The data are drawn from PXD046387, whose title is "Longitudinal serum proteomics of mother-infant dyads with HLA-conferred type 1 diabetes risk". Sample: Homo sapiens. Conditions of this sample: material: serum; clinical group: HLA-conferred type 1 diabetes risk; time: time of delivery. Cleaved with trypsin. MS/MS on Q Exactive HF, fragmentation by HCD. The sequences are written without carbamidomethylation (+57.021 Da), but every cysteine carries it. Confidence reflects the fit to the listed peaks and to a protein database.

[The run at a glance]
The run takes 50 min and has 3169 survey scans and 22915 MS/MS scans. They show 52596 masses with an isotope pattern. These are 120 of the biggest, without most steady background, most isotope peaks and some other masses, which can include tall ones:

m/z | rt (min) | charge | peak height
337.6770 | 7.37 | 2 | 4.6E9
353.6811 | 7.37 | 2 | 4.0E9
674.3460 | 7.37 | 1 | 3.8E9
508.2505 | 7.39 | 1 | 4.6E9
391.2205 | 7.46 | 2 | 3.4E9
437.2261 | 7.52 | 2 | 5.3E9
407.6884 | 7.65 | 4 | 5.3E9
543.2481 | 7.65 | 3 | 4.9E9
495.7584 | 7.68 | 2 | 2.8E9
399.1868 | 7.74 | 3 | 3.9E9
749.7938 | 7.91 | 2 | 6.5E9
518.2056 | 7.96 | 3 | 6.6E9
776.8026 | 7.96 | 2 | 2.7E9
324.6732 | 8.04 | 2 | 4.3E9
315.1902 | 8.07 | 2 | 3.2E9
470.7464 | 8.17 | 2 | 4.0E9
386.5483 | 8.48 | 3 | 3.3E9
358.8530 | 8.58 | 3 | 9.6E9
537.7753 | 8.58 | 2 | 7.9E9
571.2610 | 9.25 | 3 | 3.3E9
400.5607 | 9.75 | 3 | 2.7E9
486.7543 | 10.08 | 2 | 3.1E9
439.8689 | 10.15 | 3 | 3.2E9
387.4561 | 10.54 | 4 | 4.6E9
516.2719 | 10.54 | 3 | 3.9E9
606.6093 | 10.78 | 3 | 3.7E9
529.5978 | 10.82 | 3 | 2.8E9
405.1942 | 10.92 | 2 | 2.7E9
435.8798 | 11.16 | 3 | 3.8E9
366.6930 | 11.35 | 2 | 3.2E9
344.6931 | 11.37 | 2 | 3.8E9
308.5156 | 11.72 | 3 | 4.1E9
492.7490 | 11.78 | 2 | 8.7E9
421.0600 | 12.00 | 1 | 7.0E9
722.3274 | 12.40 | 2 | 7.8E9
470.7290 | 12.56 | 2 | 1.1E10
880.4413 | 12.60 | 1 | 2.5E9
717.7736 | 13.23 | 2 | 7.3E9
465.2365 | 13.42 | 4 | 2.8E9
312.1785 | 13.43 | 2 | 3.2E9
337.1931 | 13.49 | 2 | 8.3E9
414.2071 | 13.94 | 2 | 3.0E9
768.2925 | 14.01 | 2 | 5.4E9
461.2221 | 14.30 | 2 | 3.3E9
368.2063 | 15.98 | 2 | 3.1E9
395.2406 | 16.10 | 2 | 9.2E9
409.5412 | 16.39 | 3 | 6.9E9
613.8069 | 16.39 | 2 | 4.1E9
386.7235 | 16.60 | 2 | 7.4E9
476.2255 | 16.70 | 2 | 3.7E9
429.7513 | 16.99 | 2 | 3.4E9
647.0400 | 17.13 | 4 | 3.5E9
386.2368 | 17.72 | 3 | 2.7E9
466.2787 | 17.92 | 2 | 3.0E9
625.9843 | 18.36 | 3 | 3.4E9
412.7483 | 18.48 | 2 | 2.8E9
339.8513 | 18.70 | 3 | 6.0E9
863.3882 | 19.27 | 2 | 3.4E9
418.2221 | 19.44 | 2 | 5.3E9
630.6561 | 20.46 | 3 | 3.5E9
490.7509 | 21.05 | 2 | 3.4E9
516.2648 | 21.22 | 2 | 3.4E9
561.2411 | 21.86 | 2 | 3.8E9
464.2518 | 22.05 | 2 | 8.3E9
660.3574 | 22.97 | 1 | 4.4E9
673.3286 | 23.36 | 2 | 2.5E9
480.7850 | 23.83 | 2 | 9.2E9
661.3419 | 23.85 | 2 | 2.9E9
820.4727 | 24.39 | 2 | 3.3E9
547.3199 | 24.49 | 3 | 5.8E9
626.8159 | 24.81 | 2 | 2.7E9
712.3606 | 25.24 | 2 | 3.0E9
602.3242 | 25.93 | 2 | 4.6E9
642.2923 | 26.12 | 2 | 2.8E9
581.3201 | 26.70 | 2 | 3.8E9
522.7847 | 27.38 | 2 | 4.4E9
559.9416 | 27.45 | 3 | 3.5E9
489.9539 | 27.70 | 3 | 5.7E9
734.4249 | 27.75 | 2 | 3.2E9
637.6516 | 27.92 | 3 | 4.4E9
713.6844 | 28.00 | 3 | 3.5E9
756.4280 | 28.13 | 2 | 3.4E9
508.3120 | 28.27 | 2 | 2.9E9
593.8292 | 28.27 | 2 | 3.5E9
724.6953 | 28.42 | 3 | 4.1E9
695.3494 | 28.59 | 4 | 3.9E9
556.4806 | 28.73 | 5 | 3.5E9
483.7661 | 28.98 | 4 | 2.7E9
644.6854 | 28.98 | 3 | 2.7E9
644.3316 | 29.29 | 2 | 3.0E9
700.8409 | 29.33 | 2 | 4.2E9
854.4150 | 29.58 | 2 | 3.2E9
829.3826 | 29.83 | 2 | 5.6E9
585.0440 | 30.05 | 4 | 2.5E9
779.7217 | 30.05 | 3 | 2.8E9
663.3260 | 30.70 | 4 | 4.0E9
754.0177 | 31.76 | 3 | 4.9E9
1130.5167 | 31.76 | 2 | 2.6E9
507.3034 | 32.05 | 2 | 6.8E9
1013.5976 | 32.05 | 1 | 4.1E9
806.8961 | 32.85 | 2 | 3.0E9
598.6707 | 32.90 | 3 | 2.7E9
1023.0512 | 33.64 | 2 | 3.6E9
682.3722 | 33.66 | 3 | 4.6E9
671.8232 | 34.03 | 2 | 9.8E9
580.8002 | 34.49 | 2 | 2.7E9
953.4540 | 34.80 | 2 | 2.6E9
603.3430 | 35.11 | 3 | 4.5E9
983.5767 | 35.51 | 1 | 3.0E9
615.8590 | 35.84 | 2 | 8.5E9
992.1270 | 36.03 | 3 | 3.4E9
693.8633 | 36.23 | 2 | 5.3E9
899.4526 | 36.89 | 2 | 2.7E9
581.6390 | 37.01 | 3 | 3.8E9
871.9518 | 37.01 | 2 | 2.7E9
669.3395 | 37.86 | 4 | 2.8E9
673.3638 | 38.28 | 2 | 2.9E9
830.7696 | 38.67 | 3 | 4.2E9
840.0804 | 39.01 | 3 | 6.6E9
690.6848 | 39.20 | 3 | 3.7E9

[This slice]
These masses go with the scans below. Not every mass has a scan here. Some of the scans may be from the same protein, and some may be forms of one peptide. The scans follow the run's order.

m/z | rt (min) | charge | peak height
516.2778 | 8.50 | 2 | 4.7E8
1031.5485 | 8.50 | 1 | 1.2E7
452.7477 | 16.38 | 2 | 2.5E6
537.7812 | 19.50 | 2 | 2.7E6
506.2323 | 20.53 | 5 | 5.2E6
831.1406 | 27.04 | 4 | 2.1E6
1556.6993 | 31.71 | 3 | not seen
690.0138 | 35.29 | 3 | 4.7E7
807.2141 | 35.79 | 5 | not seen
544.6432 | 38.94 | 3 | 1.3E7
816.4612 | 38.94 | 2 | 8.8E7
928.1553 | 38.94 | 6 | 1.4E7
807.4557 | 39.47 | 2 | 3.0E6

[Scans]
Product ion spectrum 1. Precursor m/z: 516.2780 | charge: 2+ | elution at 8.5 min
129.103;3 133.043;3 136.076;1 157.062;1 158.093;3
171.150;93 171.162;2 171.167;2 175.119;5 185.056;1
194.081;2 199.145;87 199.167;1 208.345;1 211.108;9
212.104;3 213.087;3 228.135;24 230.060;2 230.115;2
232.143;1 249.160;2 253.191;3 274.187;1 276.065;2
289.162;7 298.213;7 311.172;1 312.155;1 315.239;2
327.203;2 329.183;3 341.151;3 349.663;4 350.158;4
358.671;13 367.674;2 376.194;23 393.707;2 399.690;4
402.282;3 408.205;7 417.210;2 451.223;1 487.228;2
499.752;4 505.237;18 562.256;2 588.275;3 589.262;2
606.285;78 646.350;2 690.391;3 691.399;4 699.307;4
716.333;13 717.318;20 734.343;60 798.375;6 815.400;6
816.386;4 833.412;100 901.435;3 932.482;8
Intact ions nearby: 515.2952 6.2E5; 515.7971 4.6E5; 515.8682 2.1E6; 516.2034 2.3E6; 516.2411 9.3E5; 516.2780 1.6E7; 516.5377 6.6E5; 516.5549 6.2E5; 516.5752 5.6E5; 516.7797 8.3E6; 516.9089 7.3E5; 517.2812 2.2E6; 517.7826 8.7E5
Putative peptide: VVVQTESGGR [99%]
Protein: Pregnancy zone protein (PZP, P20742)
Interpreted peaks:
158.093 y1-NH3
171.150 a2
175.119 y1
199.145 b2
212.104 int. QT-H2O
228.135 int. VQ
230.115 int. QT
232.143 y2
289.162 y3
298.213 b3
311.172 int. VQT-H2O
327.203 int. VVQ
329.183 int. VQT
358.671 y7-H2O^2+
367.674 y7^2+
376.194 y4
408.205 y8-H2O^2+
417.210 y8^2+
487.228 y5-H2O
505.237 y5
588.275 y6-H2O
589.262 y6-NH3
606.285 y6
716.333 y7-H2O
717.318 y7-NH3
734.343 y7
815.400 y8-H2O
816.386 y8-NH3
833.412 y8
932.482 y9

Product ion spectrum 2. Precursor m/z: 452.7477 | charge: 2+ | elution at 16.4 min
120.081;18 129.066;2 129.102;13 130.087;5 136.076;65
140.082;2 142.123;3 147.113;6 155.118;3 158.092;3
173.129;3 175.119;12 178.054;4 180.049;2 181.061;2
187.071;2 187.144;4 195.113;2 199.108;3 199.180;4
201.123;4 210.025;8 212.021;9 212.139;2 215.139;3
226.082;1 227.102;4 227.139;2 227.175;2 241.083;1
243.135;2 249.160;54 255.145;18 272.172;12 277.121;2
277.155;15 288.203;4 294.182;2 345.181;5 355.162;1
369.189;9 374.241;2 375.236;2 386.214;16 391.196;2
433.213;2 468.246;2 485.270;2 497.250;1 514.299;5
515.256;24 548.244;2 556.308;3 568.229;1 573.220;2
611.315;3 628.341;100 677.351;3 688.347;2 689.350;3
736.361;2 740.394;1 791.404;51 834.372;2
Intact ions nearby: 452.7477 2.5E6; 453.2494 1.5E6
Putative peptide: IYLENPR [99%]
Protein: Pregnancy zone protein (PZP, P20742)
Interpreted peaks:
136.076 immonium Y
158.092 y1-NH3
175.119 y1
215.139 int. LE-CO
243.135 int. LE
249.160 a2
255.145 y2-NH3
272.172 y2
277.155 b2
369.189 y3-NH3
386.214 y3
497.250 y4-H2O
515.256 y4
611.315 y5-NH3
628.341 y5
791.404 y6

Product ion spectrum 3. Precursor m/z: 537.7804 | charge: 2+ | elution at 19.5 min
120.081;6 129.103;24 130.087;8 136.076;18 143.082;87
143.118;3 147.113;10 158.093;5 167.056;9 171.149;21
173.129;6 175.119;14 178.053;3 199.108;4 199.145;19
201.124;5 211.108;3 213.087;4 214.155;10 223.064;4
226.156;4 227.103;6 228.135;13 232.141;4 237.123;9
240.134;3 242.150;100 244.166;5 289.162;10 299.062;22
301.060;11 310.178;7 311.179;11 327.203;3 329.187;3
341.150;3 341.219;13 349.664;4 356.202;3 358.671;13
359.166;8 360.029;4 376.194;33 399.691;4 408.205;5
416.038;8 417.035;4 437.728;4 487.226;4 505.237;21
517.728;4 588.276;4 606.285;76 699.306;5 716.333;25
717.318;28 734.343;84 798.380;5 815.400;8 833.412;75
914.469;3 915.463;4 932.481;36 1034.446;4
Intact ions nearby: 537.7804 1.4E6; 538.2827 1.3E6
Relative to scan 1, this peptide measures about 43.00 Da heavier. Shared peaks include that scan's y2, y3, y4, y5, y6, y7, y8 and y9. Moved by the same mass: scan 1's b2 to 242.150, b3 to 341.219.
Putative peptide: [Carbamyl]-VVVQTESGGR [90%]
Protein: Pregnancy zone protein (PZP, P20742)
Interpreted peaks:
143.082 b1
158.093 y1-NH3
171.149 int. VV-CO
175.119 y1
199.145 int. VV
214.155 a2
228.135 int. VQ
232.141 y2
242.150 b2
289.162 y3
327.203 int. VVQ
341.219 b3
358.671 y7-H2O^2+
359.166 y4-NH3
376.194 y4
408.205 y8-H2O^2+
487.226 y5-H2O
505.237 y5
588.276 y6-H2O
606.285 y6
716.333 y7-H2O
717.318 y7-NH3
734.343 y7
815.400 y8-H2O
833.412 y8
914.469 y9-H2O
932.481 y9

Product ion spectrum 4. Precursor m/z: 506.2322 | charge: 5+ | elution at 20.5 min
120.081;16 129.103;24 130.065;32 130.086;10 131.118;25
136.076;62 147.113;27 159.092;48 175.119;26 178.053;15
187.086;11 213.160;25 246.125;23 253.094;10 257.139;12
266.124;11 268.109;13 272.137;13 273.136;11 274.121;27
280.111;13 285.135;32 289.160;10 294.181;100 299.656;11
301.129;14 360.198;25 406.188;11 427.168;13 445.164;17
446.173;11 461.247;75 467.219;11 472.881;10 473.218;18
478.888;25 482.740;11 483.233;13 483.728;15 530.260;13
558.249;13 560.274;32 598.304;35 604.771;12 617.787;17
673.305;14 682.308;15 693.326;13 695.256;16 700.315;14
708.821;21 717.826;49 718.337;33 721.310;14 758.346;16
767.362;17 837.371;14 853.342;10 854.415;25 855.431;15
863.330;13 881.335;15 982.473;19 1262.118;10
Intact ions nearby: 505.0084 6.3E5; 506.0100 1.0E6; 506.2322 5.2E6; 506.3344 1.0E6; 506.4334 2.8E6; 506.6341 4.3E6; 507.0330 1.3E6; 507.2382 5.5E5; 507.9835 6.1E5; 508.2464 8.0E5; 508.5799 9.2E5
Putative peptide: LCFHYSWVAEDHQGAQHTANR [99%]
Protein: Pregnancy zone protein (PZP, P20742)
Interpreted peaks:
120.081 immonium F
136.076 immonium Y
159.092 immonium W
175.119 y1
246.125 a2
253.094 int. DH
257.139 int. FH-CO
266.124 int. HQ
272.137 y2-NH3
273.136 int. HY-CO
274.121 b2
285.135 int. FH
289.160 y2
299.656 y5^2+
301.129 int. HY
360.198 y3
445.164 int. CFH
461.247 y4
478.888 y13^3+
482.740 y9-H2O^2+
483.233 y9-NH3^2+
558.249 b4
560.274 y10^2+
598.304 y5
617.787 y11^2+
673.305 y12-H2O^2+
682.308 y12^2+
708.821 y13-H2O^2+
717.826 y13^2+
721.310 b5
767.362 y14^2+
854.415 y8
982.473 y9

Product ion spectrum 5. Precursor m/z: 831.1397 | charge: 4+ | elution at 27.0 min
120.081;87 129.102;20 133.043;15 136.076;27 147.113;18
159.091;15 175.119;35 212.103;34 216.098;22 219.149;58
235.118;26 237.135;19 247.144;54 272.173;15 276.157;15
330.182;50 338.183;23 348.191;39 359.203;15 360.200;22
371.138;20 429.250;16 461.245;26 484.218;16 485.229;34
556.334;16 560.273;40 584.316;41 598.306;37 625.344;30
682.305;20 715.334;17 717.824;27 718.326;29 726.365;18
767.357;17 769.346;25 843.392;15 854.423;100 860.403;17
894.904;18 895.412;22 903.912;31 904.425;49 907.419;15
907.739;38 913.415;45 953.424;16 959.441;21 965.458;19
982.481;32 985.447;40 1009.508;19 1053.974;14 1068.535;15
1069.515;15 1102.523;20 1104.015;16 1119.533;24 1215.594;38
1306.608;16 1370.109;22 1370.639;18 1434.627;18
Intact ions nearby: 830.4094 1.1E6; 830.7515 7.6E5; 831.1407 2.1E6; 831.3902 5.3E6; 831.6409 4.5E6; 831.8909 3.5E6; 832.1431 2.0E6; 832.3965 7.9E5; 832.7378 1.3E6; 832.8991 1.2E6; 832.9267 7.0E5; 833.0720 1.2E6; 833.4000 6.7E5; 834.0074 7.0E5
Relative to scan 4, this peptide measures about 794.41 Da heavier. Shared peaks include scan 4's y4, y5, y8, y9, y10^2+, y12^2+, y13^2+ and y14^2+. Moved by the same mass: that scan's b2 to 1068.535 (b9 here).
Putative peptide: VFTVHPNLCFHYSWVAEDHQGAQHTANR [99%]
Protein: Pregnancy zone protein (PZP, P20742)
Interpreted peaks:
120.081 immonium F
133.043 immonium C(cam)
136.076 immonium Y
159.091 immonium W
175.119 y1
212.103 int. PN
219.149 a2
235.118 int. HP
237.135 int. VH
247.144 b2
330.182 b3-H2O
338.183 int. TVH
348.191 b3
360.200 y3
429.250 b4-H2O
461.245 y4
560.273 y10^2+
584.316 b5
598.306 y5
682.305 y12^2+
717.824 y13^2+
718.326 y13^2+ isotope
726.365 y6
767.357 y14^2+
769.346 int. PNLCFH
854.423 y8
860.403 y15^2+
894.904 b14^2+
895.412 y16-NH3^2+
903.912 y16^2+
913.415 y23^3+
965.458 y9-NH3
982.481 y9
985.447 y17^2+
1053.974 y18^2+
1068.535 b9
1102.523 y10-NH3
1119.533 y10
1215.594 b10
1434.627 y13

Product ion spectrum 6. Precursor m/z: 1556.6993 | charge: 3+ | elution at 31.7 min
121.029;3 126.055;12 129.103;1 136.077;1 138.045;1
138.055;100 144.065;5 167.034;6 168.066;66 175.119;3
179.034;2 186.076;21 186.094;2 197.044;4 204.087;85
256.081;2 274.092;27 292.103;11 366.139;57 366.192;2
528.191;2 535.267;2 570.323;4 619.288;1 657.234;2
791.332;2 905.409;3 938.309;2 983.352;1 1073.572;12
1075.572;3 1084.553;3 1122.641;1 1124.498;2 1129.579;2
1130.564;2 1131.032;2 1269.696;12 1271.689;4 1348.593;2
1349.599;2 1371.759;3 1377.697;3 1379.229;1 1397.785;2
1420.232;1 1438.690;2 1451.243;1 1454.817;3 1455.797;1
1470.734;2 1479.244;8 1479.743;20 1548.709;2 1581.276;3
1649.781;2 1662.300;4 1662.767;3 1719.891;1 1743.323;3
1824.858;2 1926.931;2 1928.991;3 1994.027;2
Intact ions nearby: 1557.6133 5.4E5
Putative peptide: VN[Glycan:HexNAc4Hex5NeuAc1]ITVCGEYTYGKPVPGLATVSLCR [90%]
Protein: Pregnancy zone protein (PZP, P20742)
Interpreted peaks:
136.077 immonium Y
138.055 HexNAc fragment oxonium
144.065 HexNAc fragment oxonium
168.066 HexNAc-2H2O oxonium
175.119 y1
186.076 HexNAc-H2O oxonium
204.087 HexNAc oxonium
274.092 NeuAc-H2O oxonium
292.103 NeuAc oxonium
366.139 HexHexNAc oxonium
528.191 Hex2HexNAc oxonium
535.267 y4
657.234 HexHexNAcNeuAc oxonium
1073.572 y10
1269.696 y12
1377.697 Y0^2+
1397.785 y13
1454.817 y14
1479.244 Y1^2+
1479.743 Y1^2+ isotope
1994.027 y18-NH3

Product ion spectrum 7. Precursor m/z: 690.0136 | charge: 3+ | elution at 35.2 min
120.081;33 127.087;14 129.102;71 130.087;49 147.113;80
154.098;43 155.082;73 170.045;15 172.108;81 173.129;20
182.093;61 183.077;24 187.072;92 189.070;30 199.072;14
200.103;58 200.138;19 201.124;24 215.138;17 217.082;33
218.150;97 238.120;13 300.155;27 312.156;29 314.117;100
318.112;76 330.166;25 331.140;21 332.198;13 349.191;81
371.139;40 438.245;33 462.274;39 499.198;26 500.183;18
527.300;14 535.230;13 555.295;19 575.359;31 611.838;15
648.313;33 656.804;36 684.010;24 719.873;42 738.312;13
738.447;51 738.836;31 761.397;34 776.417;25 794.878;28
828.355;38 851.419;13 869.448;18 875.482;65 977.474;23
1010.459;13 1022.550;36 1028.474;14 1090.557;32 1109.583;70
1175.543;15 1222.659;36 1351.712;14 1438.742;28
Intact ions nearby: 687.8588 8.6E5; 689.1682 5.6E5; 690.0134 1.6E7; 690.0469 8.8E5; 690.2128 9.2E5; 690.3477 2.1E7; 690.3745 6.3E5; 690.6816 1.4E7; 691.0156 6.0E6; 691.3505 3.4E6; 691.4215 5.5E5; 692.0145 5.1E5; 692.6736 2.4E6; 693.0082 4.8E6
Putative peptide: QAMGELSELSFHYLIMAK [99%]
Protein: Pregnancy zone protein (PZP, P20742)
Interpreted peaks:
120.081 immonium F
129.102 y1-H2O
130.087 y1-NH3
147.113 y1
172.108 a2
182.093 b2-H2O
183.077 b2-NH3
187.072 int. GE
189.070 int. MG
199.072 int. SE-H2O
200.103 b2
200.138 y2-H2O
201.124 y2-NH3
217.082 int. SE
218.150 y2
300.155 int. GEL
312.156 int. ELS-H2O
314.117 b3-NH3
318.112 int. MGE
330.166 int. ELS
331.140 b3
349.191 y3
371.139 b4-NH3
438.245 y7^2+
462.274 y4
499.198 b5-H2O
500.183 b5-NH3
527.300 int. HYLI
535.230 int. SFHY
555.295 y9^2+
575.359 y5
611.838 y10^2+
656.804 b12-H2O^2+
684.010 p-H2O^3+
719.873 y12^2+
776.417 y13^2+
794.878 b14-H2O^2+
828.355 b8-H2O
851.419 b15-H2O^2+
869.448 y15^2+
875.482 y7
1022.550 y8
1028.474 b10-H2O
1109.583 y9
1175.543 b11-H2O
1222.659 y10
1351.712 y11
1438.742 y12

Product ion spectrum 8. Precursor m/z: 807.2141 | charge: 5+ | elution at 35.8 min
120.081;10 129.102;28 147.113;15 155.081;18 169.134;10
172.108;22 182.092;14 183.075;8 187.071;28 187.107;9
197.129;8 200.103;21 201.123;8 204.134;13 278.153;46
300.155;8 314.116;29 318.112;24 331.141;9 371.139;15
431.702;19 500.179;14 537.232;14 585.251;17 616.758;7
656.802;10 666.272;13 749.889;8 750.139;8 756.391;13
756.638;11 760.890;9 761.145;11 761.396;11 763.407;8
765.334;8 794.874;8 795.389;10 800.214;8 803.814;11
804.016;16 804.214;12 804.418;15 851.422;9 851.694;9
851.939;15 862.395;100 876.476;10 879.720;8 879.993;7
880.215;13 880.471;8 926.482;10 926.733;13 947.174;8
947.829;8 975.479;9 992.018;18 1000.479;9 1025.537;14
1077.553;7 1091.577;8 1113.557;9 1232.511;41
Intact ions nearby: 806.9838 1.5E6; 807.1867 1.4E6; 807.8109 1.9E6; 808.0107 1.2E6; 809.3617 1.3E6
Compared with scan 7, this peptide measures about 1964.02 Da heavier. The peaks in common include scan 7's b2, b3 and y1.
Putative peptide: QAMGELSELSFHYLIMAKGVIVRSGTHTLPVESGDMK [90%]
Protein: Pregnancy zone protein (PZP, P20742)
Interpreted peaks:
120.081 immonium F
129.102 y1-H2O
147.113 y1
169.134 int. PV-CO
172.108 a2
182.092 b2-H2O
183.075 b2-NH3
187.071 int. GE
197.129 int. PV
200.103 b2
201.123 int. LS
278.153 y2
300.155 int. GEL
314.116 b3-NH3
318.112 int. MGE
331.141 b3
371.139 b4-NH3
431.702 y8^2+
500.179 b5-NH3
537.232 y5
585.251 int. PVESGD
656.802 b12-H2O^2+
666.272 y6
765.334 y7
794.874 b14-H2O^2+
803.814 p-NH3^5+
804.016 p-NH3^5+ isotope
804.214 p-NH3^5+ 2nd isotope
804.418 p-NH3^5+ 3rd isotope
851.422 b15-H2O^2+
862.395 y8
947.174 y26^3+
975.479 y9
992.018 y19^2+
1091.577 y21^2+

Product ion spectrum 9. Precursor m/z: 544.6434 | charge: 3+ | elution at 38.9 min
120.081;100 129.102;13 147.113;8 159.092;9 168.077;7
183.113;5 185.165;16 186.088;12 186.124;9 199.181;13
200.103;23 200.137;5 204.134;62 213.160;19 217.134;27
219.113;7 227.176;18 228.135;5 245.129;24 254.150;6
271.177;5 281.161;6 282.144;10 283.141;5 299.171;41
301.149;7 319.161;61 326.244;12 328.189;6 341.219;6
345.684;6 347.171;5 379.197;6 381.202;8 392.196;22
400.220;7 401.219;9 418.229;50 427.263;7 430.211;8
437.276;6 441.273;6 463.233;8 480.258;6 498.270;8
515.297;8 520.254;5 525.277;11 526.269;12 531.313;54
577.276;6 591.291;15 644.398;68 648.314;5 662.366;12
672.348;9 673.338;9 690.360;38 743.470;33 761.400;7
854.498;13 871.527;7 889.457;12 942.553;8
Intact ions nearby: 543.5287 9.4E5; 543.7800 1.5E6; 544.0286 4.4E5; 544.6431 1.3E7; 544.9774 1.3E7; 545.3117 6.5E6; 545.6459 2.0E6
Putative peptide: QGIPFFAQVLLVDGK [99%]
Protein: Pregnancy zone protein (PZP, P20742)
Interpreted peaks:
120.081 immonium F
129.102 y1-H2O
147.113 y1
168.077 b2-H2O
185.165 int. VL-CO
186.088 b2
186.124 y2-H2O
199.181 int. LL-CO
200.103 int. AQ
200.137 int. QV-CO
204.134 y2
213.160 int. VL
217.134 int. PF-CO
219.113 int. FA
227.176 int. LL
228.135 int. QV
245.129 int. PF
271.177 a3
281.161 b3-H2O
282.144 b3-NH3
299.171 b3
301.149 y3-H2O
319.161 y3
326.244 int. VLL
328.189 int. LVD
341.219 int. QVL
347.171 int. FAQ
379.197 b4-NH3
392.196 int. PFF
400.220 y4-H2O
418.229 y4
427.263 y8-H2O^2+
441.273 int. LLVD
463.233 int. PFFA
525.277 b5-H2O
526.269 b5-NH3
531.313 y5
591.291 int. PFFAQ
644.398 y6
662.366 a6
672.348 b6-H2O
673.338 b6-NH3
690.360 b6
743.470 y7
761.400 b7
854.498 y8-NH3
871.527 y8
889.457 b8
942.553 y9

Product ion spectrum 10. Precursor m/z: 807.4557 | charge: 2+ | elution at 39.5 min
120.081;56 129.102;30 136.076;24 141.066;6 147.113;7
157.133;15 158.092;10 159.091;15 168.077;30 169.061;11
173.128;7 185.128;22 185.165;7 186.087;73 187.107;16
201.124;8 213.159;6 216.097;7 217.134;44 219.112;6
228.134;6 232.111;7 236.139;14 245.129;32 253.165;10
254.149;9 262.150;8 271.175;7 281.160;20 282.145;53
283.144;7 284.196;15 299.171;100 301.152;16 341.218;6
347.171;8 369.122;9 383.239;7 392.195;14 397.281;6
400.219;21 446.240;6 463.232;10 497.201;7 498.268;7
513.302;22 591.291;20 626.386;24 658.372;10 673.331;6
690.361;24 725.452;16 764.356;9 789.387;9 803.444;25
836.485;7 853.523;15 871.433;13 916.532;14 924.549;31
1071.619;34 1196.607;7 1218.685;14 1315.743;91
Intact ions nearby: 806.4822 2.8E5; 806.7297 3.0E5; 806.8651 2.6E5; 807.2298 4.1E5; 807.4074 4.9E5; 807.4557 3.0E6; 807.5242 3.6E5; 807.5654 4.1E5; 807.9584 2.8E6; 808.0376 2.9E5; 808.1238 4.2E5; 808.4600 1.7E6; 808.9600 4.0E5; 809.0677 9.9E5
Compared with scan 9, the neutral mass is about 18.01 Da lighter. Recurring here: scan 9's b2, b3, b6 and y1. Moved by the same mass: that scan's y3 to 301.152, y4 to 400.219, y5 to 513.302, y6 to 626.386, y7 to 725.452.
Putative peptide: QGIPFFAQVLLVD[Dehydrated]GK [90%]
Protein: Pregnancy zone protein (PZP, P20742)
Interpreted peaks:
120.081 immonium F
129.102 y1-H2O
147.113 y1
158.092 a2
168.077 b2-H2O
169.061 b2-NH3
185.165 int. VL-CO
186.087 b2
187.107 y2-NH3
213.159 int. VL
217.134 int. PF-CO
219.112 int. FA
228.134 int. QV
245.129 int. PF
271.175 a3
281.160 b3-H2O
282.145 b3-NH3
283.144 y3-H2O
299.171 b3
301.152 y3
341.218 int. QVL
347.171 int. FAQ
392.195 int. PFF
400.219 y4
446.240 int. FAQV
463.232 int. PFFA
513.302 y5
591.291 int. PFFAQ
626.386 y6
658.372 y12^2+
673.331 b6-NH3
690.361 b6
725.452 y7
836.485 y8-NH3
853.523 y8
924.549 y9
1071.619 y10
1218.685 y11
1315.743 y12

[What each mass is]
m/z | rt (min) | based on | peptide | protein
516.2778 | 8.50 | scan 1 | VVVQTESGGR | PZP
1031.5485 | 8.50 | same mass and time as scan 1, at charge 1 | VVVQTESGGR | PZP
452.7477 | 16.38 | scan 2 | IYLENPR | PZP
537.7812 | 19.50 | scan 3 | [Carbamyl]-VVVQTESGGR | PZP
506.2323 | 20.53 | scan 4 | LCFHYSWVAEDHQGAQHTANR | PZP
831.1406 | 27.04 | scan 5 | VFTVHPNLCFHYSWVAEDHQGAQHTANR | PZP
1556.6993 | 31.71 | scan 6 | VN[Glycan:HexNAc4Hex5NeuAc1]ITVCGEYTYGKPVPGLATVSLCR | PZP
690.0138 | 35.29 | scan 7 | QAMGELSELSFHYLIMAK | PZP
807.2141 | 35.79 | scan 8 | QAMGELSELSFHYLIMAKGVIVRSGTHTLPVESGDMK | PZP
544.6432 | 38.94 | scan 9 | QGIPFFAQVLLVDGK | PZP
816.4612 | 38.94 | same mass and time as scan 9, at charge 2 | QGIPFFAQVLLVDGK | PZP
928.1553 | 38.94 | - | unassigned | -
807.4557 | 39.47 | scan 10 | QGIPFFAQVLLVD[Dehydrated]GK | PZP

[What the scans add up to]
- Scans 1, 2, 3, 4, 5, 6, 7, 8, 9 and 10: 8 peptides of Pregnancy zone protein (PZP, P20742). These scans cover residues 164-170, 204-213, 245-269, 357-371, 419-446 and 481-517 of its 1482 residues.